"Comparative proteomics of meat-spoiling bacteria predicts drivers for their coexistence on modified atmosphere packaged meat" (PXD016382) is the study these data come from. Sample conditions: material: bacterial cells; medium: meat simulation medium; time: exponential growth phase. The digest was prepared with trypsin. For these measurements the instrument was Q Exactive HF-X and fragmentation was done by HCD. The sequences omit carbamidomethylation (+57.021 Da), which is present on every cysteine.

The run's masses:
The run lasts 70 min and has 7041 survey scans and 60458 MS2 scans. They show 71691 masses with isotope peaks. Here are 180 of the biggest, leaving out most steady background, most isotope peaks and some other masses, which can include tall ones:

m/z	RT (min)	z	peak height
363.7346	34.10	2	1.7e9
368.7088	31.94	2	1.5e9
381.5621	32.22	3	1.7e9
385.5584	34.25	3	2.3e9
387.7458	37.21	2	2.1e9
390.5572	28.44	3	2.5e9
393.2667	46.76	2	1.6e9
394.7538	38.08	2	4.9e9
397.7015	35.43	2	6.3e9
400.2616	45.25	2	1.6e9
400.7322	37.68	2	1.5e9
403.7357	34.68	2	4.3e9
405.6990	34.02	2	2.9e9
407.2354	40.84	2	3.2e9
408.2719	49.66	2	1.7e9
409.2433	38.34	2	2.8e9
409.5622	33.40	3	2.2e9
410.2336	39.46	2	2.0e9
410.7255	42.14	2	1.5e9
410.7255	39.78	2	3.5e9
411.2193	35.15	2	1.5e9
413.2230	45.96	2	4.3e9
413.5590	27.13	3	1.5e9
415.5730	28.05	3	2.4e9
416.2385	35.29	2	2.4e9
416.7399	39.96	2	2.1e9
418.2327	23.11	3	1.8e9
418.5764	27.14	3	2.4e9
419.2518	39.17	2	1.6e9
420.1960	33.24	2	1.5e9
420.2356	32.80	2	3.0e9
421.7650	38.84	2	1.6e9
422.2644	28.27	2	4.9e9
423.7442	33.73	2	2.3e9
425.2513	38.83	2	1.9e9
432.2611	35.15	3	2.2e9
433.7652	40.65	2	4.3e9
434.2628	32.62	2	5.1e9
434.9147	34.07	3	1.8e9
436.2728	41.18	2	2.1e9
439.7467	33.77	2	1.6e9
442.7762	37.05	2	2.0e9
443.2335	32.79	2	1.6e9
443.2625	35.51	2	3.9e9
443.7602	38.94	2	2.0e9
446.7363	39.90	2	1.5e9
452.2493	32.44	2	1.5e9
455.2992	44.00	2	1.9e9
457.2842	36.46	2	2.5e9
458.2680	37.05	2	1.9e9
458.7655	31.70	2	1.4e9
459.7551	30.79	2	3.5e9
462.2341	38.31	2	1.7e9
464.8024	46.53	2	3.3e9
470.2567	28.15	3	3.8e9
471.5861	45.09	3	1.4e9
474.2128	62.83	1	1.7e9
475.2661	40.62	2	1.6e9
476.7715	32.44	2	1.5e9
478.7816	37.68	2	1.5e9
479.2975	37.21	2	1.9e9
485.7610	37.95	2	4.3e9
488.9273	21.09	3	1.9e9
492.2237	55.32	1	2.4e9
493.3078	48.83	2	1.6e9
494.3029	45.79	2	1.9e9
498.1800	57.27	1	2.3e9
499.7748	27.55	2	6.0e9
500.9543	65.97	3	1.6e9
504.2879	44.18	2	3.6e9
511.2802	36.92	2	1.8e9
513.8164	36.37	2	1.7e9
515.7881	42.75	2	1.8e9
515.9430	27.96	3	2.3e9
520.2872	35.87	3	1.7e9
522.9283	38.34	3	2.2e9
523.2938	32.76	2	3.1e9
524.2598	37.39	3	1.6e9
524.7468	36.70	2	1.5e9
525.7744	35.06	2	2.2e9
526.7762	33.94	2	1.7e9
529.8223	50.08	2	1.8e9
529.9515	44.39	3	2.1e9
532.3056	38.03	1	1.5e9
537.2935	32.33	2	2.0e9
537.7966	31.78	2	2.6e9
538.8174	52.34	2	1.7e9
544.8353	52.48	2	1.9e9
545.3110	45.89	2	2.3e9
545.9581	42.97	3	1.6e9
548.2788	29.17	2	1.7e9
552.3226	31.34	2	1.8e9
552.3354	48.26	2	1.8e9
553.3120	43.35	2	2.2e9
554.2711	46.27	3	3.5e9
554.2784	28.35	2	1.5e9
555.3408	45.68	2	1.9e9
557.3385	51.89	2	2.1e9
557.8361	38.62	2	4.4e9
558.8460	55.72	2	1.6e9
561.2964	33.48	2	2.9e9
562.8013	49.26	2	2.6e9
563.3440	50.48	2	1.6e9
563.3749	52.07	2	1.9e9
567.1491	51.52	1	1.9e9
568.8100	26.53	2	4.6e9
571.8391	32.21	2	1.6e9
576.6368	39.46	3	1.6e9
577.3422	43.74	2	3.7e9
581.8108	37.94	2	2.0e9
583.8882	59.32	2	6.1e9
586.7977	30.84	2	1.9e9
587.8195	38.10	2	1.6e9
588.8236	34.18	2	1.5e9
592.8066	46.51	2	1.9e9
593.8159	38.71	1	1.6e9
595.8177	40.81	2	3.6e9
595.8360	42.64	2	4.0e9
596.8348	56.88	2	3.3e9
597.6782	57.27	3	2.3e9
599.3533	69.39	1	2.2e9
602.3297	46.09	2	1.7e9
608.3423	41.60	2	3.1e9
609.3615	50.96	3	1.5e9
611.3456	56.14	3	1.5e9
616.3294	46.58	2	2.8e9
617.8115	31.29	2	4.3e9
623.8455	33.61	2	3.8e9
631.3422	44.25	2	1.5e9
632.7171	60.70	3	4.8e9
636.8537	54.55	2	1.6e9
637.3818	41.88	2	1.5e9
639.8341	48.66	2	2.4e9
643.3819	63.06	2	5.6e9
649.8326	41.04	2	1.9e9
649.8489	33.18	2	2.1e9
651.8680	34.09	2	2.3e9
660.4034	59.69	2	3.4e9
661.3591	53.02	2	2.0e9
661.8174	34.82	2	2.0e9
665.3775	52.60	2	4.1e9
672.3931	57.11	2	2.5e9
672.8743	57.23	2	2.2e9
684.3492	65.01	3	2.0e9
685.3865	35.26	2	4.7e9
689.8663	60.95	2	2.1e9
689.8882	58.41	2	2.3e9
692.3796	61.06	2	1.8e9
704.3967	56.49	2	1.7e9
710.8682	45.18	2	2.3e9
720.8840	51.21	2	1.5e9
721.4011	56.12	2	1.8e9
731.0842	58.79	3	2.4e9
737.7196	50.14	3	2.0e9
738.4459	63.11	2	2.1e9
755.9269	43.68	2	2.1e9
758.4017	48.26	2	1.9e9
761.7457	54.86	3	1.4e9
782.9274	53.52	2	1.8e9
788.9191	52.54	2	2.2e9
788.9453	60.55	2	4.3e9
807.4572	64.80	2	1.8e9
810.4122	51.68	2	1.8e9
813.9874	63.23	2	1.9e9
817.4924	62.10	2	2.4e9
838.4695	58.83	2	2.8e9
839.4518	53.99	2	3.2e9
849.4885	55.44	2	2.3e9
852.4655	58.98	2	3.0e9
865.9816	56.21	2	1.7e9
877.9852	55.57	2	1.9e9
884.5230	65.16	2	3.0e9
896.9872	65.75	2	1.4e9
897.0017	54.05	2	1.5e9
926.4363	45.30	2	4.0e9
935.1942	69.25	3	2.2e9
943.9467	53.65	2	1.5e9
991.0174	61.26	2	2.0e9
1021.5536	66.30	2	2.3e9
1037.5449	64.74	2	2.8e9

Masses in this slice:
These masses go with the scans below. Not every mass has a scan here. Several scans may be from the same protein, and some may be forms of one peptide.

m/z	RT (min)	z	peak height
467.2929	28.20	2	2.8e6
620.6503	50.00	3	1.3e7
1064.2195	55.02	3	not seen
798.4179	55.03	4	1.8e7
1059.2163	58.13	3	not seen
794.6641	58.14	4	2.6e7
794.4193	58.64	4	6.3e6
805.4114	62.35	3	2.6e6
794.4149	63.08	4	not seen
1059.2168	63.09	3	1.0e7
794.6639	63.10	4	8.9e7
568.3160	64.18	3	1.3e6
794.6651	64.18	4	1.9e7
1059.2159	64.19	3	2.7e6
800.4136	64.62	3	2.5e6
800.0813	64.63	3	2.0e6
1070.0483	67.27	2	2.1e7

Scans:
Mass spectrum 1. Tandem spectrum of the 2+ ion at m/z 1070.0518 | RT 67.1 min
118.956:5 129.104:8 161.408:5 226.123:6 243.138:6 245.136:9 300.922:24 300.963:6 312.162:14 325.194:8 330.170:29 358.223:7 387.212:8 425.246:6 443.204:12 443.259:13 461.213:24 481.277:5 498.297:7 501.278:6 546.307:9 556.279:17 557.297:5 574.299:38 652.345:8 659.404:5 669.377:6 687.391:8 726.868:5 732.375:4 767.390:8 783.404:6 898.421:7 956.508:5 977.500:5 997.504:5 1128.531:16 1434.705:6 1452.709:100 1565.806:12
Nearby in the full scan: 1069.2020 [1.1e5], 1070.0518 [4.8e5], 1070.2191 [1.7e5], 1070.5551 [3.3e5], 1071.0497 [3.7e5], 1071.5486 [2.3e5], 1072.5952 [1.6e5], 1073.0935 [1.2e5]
Peptide call: ISELMLPQVMVMDMTATTK - fairly high
From: PTS fructose transporter subunit IIC (CNY62_08395, A0A291BZ62)
Peak annotations: 129.104 [y(1)-H2O] | 226.123 [internal PQ] | 243.138 [internal EL] | 245.136 [internal LM] | 312.162 [b(3)-H2O] | 325.194 [internal PQV] | 330.170 [b(3)] | 358.223 [internal LML] | 425.246 [b(4)-H2O] | 443.259 [b(4)] | 461.213 [internal SELM] | 546.307 [a(5)] | 574.299 [b(5)] | 652.345 [y(6)] | 669.377 [b(6)-H2O] | 687.391 [b(6)] | 726.868 [y(13)++] | 783.404 [y(14)++] | 898.421 [y(8)] | 1128.531 [y(10)] | 1434.705 [y(13)-H2O] | 1452.709 [y(13)] | 1565.806 [y(14)]

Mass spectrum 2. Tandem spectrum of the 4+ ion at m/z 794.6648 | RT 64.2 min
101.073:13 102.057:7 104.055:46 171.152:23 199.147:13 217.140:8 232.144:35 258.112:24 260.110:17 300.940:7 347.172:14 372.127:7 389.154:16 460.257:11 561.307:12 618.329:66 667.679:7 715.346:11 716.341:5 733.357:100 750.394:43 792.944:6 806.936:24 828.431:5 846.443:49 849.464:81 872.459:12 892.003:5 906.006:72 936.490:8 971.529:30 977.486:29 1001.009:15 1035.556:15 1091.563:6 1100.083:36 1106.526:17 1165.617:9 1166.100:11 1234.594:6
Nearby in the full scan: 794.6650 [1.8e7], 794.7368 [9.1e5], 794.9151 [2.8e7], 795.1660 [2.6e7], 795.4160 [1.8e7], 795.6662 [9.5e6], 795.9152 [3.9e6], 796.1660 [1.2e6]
Peptide call: VVPIVHNRPIEDVNDIMQEMIDGTIN[Deamidated]GR - fairly high
From: Alcohol dehydrogenase (adhP, A0A2X0PXZ1)
Peak annotations: 101.073 [immonium Q] | 102.057 [immonium E] | 104.055 [immonium M] | 171.152 [a(2)] | 199.147 [b(2)] | 232.144 [y(2)] | 258.112 [internal QE] | 260.110 [internal MQ] | 347.172 [y(3)] | 389.154 [internal MQE] | 460.257 [y(4)] | 561.307 [y(5)] | 618.329 [y(6)] | 715.346 [y(7)-H2O] | 733.357 [y(7)] | 828.431 [y(8)-H2O] | 846.443 [y(8)] | 849.464 [b(15)++] | 906.006 [b(16)++] | 971.529 [b(17)++] | 977.486 [y(9)] | 1035.556 [b(18)++] | 1091.563 [b(19)-NH3++] | 1100.083 [b(19)++] | 1106.526 [y(10)] | 1234.594 [y(11)]

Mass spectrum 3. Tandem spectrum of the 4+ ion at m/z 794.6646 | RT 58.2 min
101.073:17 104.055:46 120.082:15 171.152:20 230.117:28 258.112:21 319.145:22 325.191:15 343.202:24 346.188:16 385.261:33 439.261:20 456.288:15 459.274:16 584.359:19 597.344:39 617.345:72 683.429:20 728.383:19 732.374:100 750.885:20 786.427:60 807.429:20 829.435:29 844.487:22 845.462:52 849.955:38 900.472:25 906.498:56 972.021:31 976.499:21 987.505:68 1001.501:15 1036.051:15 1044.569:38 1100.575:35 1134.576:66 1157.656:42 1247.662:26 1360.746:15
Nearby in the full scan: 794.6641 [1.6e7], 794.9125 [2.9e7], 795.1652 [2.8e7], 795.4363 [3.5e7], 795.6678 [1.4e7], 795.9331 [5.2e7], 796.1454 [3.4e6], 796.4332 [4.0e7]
Peptide call: VVPIVHN[Deamidated]RPIEDVNDIMQEMIDGTINGR - low or VVPIVHNRPIEDVN[Deamidated]DIMQEMIDGTINGR - low
Same sequence; the site is what is uncertain.
From: Alcohol dehydrogenase (adhP, A0A2X0PXZ1), if the peptide is right
Peak annotations (first sequence): 101.073 [immonium Q] | 104.055 [immonium M] | 171.152 [a(2)] | 230.117 [internal QE-CO] | 258.112 [internal QE] | 346.188 [y(3)] | 459.274 [y(4)] | 617.345 [y(6)] | 732.374 [y(7)] | 845.462 [y(8)] | 849.955 [b(15)++] | 906.498 [b(16)++] | 972.021 [b(17)++] | 976.499 [y(9)] | 1036.051 [b(18)++] | 1100.575 [b(19)++]

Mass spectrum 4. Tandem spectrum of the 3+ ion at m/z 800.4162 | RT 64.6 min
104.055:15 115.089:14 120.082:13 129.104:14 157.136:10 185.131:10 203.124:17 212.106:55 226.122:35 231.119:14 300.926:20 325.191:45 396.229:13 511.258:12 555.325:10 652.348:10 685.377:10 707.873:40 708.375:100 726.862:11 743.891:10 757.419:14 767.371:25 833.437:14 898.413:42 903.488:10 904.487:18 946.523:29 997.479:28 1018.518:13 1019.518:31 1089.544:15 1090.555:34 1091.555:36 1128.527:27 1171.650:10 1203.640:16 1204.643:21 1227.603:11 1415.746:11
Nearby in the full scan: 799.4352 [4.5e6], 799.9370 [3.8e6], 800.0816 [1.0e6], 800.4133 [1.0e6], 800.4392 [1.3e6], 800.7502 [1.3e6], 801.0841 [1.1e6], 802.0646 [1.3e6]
Peptide call: MKISELMLPQVMVMDMTATTK isolated at M+1 - fairly high
From: PTS fructose transporter subunit IIC (CNY62_08395, A0A291BZ62)
Peak annotations: 104.055 [immonium M] | 129.104 [y(1)-H2O] | 325.191 [internal PQV] | 652.348 [y(6)] | 726.862 [y(13)++] | 767.371 [y(7)] | 833.437 [b(7)] | 898.413 [y(8)] | 946.523 [b(8)] | 997.479 [y(9)] | 1128.527 [y(10)] | 1227.603 [y(11)]

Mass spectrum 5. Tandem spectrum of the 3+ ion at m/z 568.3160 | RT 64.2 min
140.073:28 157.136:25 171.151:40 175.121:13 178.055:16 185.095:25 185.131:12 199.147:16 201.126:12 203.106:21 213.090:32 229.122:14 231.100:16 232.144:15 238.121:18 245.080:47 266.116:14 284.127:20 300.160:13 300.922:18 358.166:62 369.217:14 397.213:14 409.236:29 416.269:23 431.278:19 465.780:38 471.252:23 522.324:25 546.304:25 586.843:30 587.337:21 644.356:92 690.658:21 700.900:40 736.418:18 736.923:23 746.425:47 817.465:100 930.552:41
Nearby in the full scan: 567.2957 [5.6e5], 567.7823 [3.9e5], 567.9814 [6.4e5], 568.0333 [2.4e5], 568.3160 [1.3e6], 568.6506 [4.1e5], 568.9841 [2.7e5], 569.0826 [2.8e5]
Peptide call: ETALDELIASLDKAGR isolated at M+1 - high
From: PTS fructose transporter subunit IIC (CNY62_08395, A0A291BZ62)
Peak annotations: 157.136 [internal AL-CO] | 175.121 [y(1)] | 185.131 [internal AL] | 201.126 [internal SL] | 203.106 [a(2)] | 213.090 [b(2)-H2O] | 229.122 [internal LD] | 231.100 [b(2)] | 232.144 [y(2)] | 245.080 [internal DE] | 284.127 [b(3)-H2O] | 300.160 [internal ALD] | 358.166 [internal LDE] | 397.213 [b(4)-H2O] | 409.236 [y(8)++] | 431.278 [y(4)] | 465.780 [y(9)++] | 471.252 [internal LDEL] | 522.324 [y(10)++] | 546.304 [y(5)] | 586.843 [y(11)++] | 644.356 [y(12)++] | 700.900 [y(13)++] | 736.418 [y(14)++] | 736.923 [y(14)++ 13C] | 746.425 [y(7)] | 817.465 [y(8)] | 930.552 [y(9)]

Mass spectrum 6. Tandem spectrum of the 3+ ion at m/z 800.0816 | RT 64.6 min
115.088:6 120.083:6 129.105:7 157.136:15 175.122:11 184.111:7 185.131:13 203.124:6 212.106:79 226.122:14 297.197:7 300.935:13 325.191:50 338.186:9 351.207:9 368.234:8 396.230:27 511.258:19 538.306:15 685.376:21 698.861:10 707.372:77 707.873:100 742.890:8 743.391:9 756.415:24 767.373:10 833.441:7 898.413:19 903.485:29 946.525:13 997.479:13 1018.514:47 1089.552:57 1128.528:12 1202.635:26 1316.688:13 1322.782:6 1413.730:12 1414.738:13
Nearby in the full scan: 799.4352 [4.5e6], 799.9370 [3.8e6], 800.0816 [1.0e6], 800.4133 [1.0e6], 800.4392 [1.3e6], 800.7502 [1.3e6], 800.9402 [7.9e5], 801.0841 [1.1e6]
Against scan 1, the neutral mass is about 259.13 Da heavier. Shared peaks include scan 1's y(8) and y(10). Moved by the same mass: that scan's b(5) to 833.441 (b(7) here), b(6) to 946.525 (b(8) here).
Peptide call: MKISELMLPQVMVMDMTATTK - fairly high
From: PTS fructose transporter subunit IIC (CNY62_08395, A0A291BZ62)
Peak annotations: 129.105 [y(1)-H2O] | 685.376 [b(6)-NH3] | 767.373 [y(7)] | 833.441 [b(7)] | 898.413 [y(8)] | 946.525 [b(8)] | 997.479 [y(9)] | 1128.528 [y(10)]

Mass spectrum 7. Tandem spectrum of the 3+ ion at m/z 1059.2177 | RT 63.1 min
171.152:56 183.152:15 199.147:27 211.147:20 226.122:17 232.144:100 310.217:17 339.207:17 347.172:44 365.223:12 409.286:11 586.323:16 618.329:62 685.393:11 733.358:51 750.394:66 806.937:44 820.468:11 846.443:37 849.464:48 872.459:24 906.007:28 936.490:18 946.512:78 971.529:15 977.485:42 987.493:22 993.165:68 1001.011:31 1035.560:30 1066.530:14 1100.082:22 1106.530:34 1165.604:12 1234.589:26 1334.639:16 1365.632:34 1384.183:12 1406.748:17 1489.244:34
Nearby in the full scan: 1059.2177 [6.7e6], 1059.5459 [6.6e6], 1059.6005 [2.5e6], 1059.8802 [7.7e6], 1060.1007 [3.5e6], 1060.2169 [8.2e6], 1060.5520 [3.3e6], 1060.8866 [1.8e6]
Same neutral mass as scan 2, in a different charge state. The peaks in common include that scan's y(2), y(3), y(6), y(7), y(8), y(9), y(10) and y(11).
Peptide call: VVPIVHNRPIEDVNDIMQEMIDGTIN[Deamidated]GR - high
From: Alcohol dehydrogenase (adhP, A0A2X0PXZ1)
Peak annotations: 171.152 [a(2)] | 183.152 [internal PI-CO] | 199.147 [b(2)] | 211.147 [internal PI] | 232.144 [y(2)] | 310.217 [internal VPI] | 347.172 [y(3)] | 409.286 [b(4)] | 618.329 [y(6)] | 685.393 [b(12)++] | 733.358 [y(7)] | 846.443 [y(8)] | 849.464 [b(15)++] | 906.007 [b(16)++] | 971.529 [b(17)++] | 977.485 [y(9)] | 993.165 [y(26)+++] | 1035.560 [b(18)++] | 1100.082 [b(19)++] | 1106.530 [y(10)] | 1165.604 [b(20)++] | 1234.589 [y(11)] | 1334.639 [y(23)++] | 1365.632 [y(12)] | 1384.183 [y(24)++] | 1489.244 [y(26)++]

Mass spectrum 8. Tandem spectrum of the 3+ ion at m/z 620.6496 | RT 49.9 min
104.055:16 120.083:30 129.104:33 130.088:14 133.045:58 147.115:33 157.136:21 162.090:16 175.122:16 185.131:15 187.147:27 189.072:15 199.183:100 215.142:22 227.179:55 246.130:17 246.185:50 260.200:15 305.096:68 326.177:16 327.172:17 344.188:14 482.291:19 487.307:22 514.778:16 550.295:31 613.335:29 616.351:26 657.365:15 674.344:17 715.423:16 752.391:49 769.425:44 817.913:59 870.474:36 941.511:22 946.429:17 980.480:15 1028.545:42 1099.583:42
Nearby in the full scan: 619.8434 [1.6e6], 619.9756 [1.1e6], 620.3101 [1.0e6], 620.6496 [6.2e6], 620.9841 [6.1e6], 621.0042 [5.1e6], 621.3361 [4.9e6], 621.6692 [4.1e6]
Peptide call: SGCLETIASATGVMHVAR - high
From: Glucokinase (glcK, A0A1D2LU08)
Peak annotations: 104.055 [immonium M] | 133.045 [immonium C(cam)] | 175.122 [y(1)] | 305.096 [b(3)] | 326.177 [internal LET-H2O] | 344.188 [internal LET] | 482.291 [y(4)] | 514.778 [y(10)++] | 550.295 [y(11)++] | 613.335 [y(5)] | 657.365 [y(13)++] | 752.391 [y(7)-NH3] | 769.425 [y(7)] | 870.474 [y(8)] | 941.511 [y(9)] | 1028.545 [y(10)] | 1099.583 [y(11)]

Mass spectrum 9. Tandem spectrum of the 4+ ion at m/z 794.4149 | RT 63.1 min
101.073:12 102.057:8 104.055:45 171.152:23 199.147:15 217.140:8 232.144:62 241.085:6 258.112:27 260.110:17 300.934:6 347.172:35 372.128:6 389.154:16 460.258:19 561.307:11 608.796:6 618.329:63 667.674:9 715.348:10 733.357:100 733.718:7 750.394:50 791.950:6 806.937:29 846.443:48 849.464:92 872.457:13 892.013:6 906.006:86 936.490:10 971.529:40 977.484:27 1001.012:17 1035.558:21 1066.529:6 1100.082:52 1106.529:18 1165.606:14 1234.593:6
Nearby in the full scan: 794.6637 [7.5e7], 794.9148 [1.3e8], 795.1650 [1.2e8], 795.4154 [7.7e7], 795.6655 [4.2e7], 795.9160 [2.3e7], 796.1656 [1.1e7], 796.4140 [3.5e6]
Against scan 2, this peptide measures about 1.00 Da lighter. The peaks in common include that scan's b(2), b(15)++, b(16)++, b(17)++, b(18)++, b(19)++ and y(2).
Peptide call: VVPIVHNRPIEDVNDIMQEMIDGTINGR - fairly high
From: Alcohol dehydrogenase (adhP, A0A2X0PXZ1)
Peak annotations: 101.073 [immonium Q] | 102.057 [immonium E] | 104.055 [immonium M] | 171.152 [a(2)] | 199.147 [b(2)] | 232.144 [y(2)] | 258.112 [internal QE] | 260.110 [internal MQ] | 389.154 [internal MQE] | 608.796 [y(11)-NH3++] | 715.348 [y(7)-NH3] | 733.718 [b(19)+++] | 791.950 [b(14)++] | 849.464 [b(15)++] | 872.457 [b(23)+++] | 906.006 [b(16)++] | 971.529 [b(17)++] | 1035.558 [b(18)++] | 1100.082 [b(19)++] | 1165.606 [b(20)++]

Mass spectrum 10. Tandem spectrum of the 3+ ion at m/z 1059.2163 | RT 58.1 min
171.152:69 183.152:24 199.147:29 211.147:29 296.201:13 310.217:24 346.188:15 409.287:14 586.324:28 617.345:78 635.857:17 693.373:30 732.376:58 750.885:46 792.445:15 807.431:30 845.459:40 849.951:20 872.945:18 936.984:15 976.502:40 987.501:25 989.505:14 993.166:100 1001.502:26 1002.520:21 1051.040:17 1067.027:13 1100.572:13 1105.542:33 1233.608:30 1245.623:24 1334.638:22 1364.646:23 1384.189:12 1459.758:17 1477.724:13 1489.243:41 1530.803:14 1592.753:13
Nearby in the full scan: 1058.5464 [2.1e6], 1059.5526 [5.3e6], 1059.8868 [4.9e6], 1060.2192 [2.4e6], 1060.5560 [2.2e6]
The same precursor as scan 7, but 5 min earlier. A modification may sit on another residue here, which would move the fragments between the two sites. Recurring here: scan 7's b(2), b(4), y(23)++, y(24)++, y(26)++ and y(26)+++.
Peptide call: VVPIVHNRPIEDVN[Deamidated]DIMQEMIDGTINGR - low or VVPIVHN[Deamidated]RPIEDVNDIMQEMIDGTINGR - low
Same sequence; the site is what is uncertain.
From: Alcohol dehydrogenase (adhP, A0A2X0PXZ1)
Peak annotations (first sequence): 171.152 [a(2)] | 183.152 [internal PI-CO] | 199.147 [b(2)] | 211.147 [internal PI] | 296.201 [b(3)] | 310.217 [internal VPI] | 346.188 [y(3)] | 409.287 [b(4)] | 617.345 [y(6)] | 732.376 [y(7)] | 792.445 [b(14)++] | 845.459 [y(8)] | 849.951 [b(15)++] | 976.502 [y(9)] | 993.166 [y(26)+++] | 1100.572 [b(19)++] | 1105.542 [y(10)] | 1233.608 [y(11)] | 1334.638 [y(23)++] | 1364.646 [y(12)] | 1384.189 [y(24)++] | 1477.724 [y(13)] | 1489.243 [y(26)++] | 1592.753 [y(14)]

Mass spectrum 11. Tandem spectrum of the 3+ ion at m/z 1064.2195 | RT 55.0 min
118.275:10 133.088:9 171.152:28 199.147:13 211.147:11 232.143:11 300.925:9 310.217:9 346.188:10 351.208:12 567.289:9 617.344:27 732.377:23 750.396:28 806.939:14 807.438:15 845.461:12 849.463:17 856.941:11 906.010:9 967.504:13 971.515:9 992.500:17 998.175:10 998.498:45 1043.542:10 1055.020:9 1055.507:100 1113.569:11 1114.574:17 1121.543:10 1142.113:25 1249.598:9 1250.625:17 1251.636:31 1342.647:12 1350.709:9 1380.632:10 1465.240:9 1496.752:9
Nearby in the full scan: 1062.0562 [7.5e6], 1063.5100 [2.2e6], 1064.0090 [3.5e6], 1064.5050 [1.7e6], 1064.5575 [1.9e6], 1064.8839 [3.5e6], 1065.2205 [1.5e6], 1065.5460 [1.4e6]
Against scan 9, the neutral mass is about 16.01 Da heavier. The peaks in common include scan 9's b(2), b(15)++, b(16)++, b(17)++ and y(2).
Peptide call: VVPIVHNRPIEDVNDIMQEM[Oxidation]IDGTINGR - fairly high
From: Alcohol dehydrogenase (adhP, A0A2X0PXZ1)
Peak annotations: 171.152 [a(2)] | 199.147 [b(2)] | 232.143 [y(2)] | 310.217 [internal VPI] | 346.188 [y(3)] | 617.344 [y(6)] | 732.377 [y(7)] | 845.461 [y(8)] | 849.463 [b(15)++] | 906.010 [b(16)++] | 971.515 [b(17)++] | 992.500 [y(9)] | 998.175 [y(26)+++] | 1121.543 [y(10)] | 1249.598 [y(11)] | 1380.632 [y(12)] | 1496.752 [y(26)++]
Probably mixed in: ENGDDVFVHFSAIQSEGFK, 2+, precursor 1063.51. Ions: 351.208 [y(3)] | 567.289 [y(5)] | 1113.569 [y(10)] | 1250.625 [y(11)]

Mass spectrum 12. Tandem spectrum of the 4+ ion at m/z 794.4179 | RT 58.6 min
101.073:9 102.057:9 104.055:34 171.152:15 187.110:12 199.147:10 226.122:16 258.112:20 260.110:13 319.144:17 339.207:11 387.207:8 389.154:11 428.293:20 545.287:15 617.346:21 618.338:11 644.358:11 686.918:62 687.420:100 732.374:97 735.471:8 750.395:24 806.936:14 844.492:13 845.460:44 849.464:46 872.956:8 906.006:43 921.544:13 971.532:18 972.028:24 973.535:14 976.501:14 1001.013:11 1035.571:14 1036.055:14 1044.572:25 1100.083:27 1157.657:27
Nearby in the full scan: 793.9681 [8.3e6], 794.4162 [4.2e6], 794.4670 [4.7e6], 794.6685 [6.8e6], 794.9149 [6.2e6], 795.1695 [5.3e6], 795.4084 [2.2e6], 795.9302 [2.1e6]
Same precursor as scan 9, but 4 min earlier. The peaks in common include scan 9's b(2), b(15)++, b(16)++, b(17)++ and b(19)++.
Peptide call: VVPIVHNRPIEDVNDIMQEMIDGTINGR - fairly high
From: Alcohol dehydrogenase (adhP, A0A2X0PXZ1)
Peak annotations: 101.073 [immonium Q] | 102.057 [immonium E] | 104.055 [immonium M] | 171.152 [a(2)] | 199.147 [b(2)] | 258.112 [internal QE] | 260.110 [internal MQ] | 389.154 [internal MQE] | 617.346 [y(6)] | 732.374 [y(7)] | 845.460 [y(8)] | 849.464 [b(15)++] | 906.006 [b(16)++] | 971.532 [b(17)++] | 972.028 [b(17)++ 13C] | 976.501 [y(9)] | 1100.083 [b(19)++]

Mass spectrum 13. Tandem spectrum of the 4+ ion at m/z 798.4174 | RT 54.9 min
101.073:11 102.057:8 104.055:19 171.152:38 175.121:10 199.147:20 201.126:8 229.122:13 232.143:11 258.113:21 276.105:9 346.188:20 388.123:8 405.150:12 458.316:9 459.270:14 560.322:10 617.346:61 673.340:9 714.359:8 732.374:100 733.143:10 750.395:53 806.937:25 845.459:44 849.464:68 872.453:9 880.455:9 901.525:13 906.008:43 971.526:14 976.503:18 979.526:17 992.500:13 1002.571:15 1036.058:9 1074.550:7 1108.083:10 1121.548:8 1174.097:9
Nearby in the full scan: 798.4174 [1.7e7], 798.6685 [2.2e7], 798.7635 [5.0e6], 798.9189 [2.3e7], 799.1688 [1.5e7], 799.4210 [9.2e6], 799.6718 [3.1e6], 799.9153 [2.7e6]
Same neutral mass as scan 11, at another charge and at about the same time. A modification may sit on another residue here, which would move the fragments between the two sites. Recurring here: that scan's b(2), b(15)++, b(16)++, y(2), y(3), y(6), y(7) and y(8).
Peptide call: VVPIVHNRPIEDVNDIM[Oxidation]QEMIDGTINGR - medium or VVPIVHNRPIEDVNDIMQEM[Oxidation]IDGTINGR - very low
Same sequence; the site is what is uncertain.
From: Alcohol dehydrogenase (adhP, A0A2X0PXZ1)
Peak annotations (first sequence): 101.073 [immonium Q] | 102.057 [immonium E] | 104.055 [immonium M] | 171.152 [a(2)] | 175.121 [y(1)] | 199.147 [b(2)] | 201.126 [internal DI-CO] | 229.122 [internal DI] | 232.143 [y(2)] | 258.113 [internal QE] | 276.105 [internal M[Oxidation]Q] | 346.188 [y(3)] | 405.150 [internal M[Oxidation]QE] | 459.270 [y(4)] | 560.322 [y(5)] | 617.346 [y(6)] | 714.359 [y(7)-H2O] | 732.374 [y(7)] | 845.459 [y(8)] | 849.464 [b(15)++] | 906.008 [b(16)++] | 976.503 [y(9)] | 979.526 [b(17)++] | 1108.083 [b(19)++]

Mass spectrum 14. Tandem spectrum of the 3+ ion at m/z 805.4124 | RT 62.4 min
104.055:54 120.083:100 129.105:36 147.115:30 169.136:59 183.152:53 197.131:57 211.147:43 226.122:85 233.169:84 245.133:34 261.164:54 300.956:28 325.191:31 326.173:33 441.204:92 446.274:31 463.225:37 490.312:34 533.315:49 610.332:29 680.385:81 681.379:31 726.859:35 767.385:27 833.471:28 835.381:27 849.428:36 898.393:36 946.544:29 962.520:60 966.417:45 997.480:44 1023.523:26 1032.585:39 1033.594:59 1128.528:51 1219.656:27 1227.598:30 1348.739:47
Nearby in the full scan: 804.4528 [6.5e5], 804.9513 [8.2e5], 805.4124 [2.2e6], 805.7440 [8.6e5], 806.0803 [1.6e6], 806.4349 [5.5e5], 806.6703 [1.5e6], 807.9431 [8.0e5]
Relative to scan 6, this peptide measures about 15.99 Da heavier. The peaks in common include that scan's y(7), y(9) and y(10). Moved by the same mass: that scan's b(7) to 849.428, b(8) to 962.520.
Peptide call: MKISELM[Oxidation]LPQVMVMDMTATTK - medium or M[Oxidation]KISELMLPQVMVMDMTATTK - very low
Same sequence; the site is what is uncertain.
From: PTS fructose transporter subunit IIC (CNY62_08395, A0A291BZ62)
Peak annotations (first sequence): 104.055 [immonium M] | 129.105 [y(1)-H2O] | 147.115 [y(1)] | 325.191 [internal PQV] | 441.204 [y(8)-NH3++] | 726.859 [y(13)++] | 767.385 [y(7)] | 849.428 [b(7)] | 962.520 [b(8)] | 997.480 [y(9)] | 1128.528 [y(10)] | 1227.598 [y(11)]

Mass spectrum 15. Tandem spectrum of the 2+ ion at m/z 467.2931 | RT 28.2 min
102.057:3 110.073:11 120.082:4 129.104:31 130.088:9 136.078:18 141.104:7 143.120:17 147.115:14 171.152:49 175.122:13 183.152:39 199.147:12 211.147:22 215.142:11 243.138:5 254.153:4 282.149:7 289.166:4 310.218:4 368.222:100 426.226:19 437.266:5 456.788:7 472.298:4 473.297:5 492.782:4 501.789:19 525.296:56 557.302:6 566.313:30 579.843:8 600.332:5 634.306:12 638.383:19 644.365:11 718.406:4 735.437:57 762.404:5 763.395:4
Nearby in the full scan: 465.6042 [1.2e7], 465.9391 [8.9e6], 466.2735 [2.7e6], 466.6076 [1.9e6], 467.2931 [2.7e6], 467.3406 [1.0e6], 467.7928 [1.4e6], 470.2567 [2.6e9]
Peptide call: VVPIVHNR - high
From: Alcohol dehydrogenase (adhP, A0A2X0PXZ1)
Peak annotations: 110.073 [immonium H] | 171.152 [a(2)] | 175.122 [y(1)] | 183.152 [internal PI-CO] | 199.147 [b(2)] | 211.147 [internal PI] | 289.166 [y(2)] | 310.218 [internal VPI] | 368.222 [y(6)++] | 426.226 [y(3)] | 525.296 [y(4)] | 638.383 [y(5)] | 718.406 [y(6)-NH3] | 735.437 [y(6)]

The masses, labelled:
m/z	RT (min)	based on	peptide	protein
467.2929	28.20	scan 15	VVPIVHNR	adhP
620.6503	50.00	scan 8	SGCLETIASATGVMHVAR	glcK
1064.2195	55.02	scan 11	VVPIVHNRPIEDVNDIMQEM[Oxidation]IDGTINGR	adhP
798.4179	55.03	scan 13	VVPIVHNRPIEDVNDIM[Oxidation]QEMIDGTINGR (site uncertain)	adhP
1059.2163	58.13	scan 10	VVPIVHNRPIEDVN[Deamidated]DIMQEMIDGTINGR (site uncertain)	adhP
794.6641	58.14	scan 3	VVPIVHN[Deamidated]RPIEDVNDIMQEMIDGTINGR (only a guess)	adhP, if the peptide is right
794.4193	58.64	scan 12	VVPIVHNRPIEDVNDIMQEMIDGTINGR	adhP
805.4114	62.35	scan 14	MKISELM[Oxidation]LPQVMVMDMTATTK (site uncertain)	PTS fructose transporter subunit IIC (A0A291BZ62)
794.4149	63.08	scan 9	VVPIVHNRPIEDVNDIMQEMIDGTINGR	adhP
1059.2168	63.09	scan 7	VVPIVHNRPIEDVNDIMQEMIDGTIN[Deamidated]GR	adhP
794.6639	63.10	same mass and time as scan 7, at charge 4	VVPIVHNRPIEDVNDIMQEMIDGTIN[Deamidated]GR	adhP
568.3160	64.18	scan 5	ETALDELIASLDKAGR isolated at M+1	PTS fructose transporter subunit IIC (A0A291BZ62)
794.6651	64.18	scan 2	VVPIVHNRPIEDVNDIMQEMIDGTIN[Deamidated]GR	adhP
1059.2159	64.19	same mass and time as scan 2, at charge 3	VVPIVHNRPIEDVNDIMQEMIDGTIN[Deamidated]GR	adhP
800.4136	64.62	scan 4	MKISELMLPQVMVMDMTATTK isolated at M+1	PTS fructose transporter subunit IIC (A0A291BZ62)
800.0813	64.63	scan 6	MKISELMLPQVMVMDMTATTK	PTS fructose transporter subunit IIC (A0A291BZ62)
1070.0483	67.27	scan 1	ISELMLPQVMVMDMTATTK	PTS fructose transporter subunit IIC (A0A291BZ62)

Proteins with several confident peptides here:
- Scans 1, 4, 5, 6 and 14: 3 peptides of PTS fructose transporter subunit IIC (CNY62_08395, A0A291BZ62). These scans cover residues 1-37 of its 628 residues.
- Scans 2, 7, 9, 10, 11, 12, 13 and 15: 2 peptides of Alcohol dehydrogenase (adhP, A0A2X0PXZ1). These scans cover residues 304-331 of its 338 residues. Scan 3 may belong here too.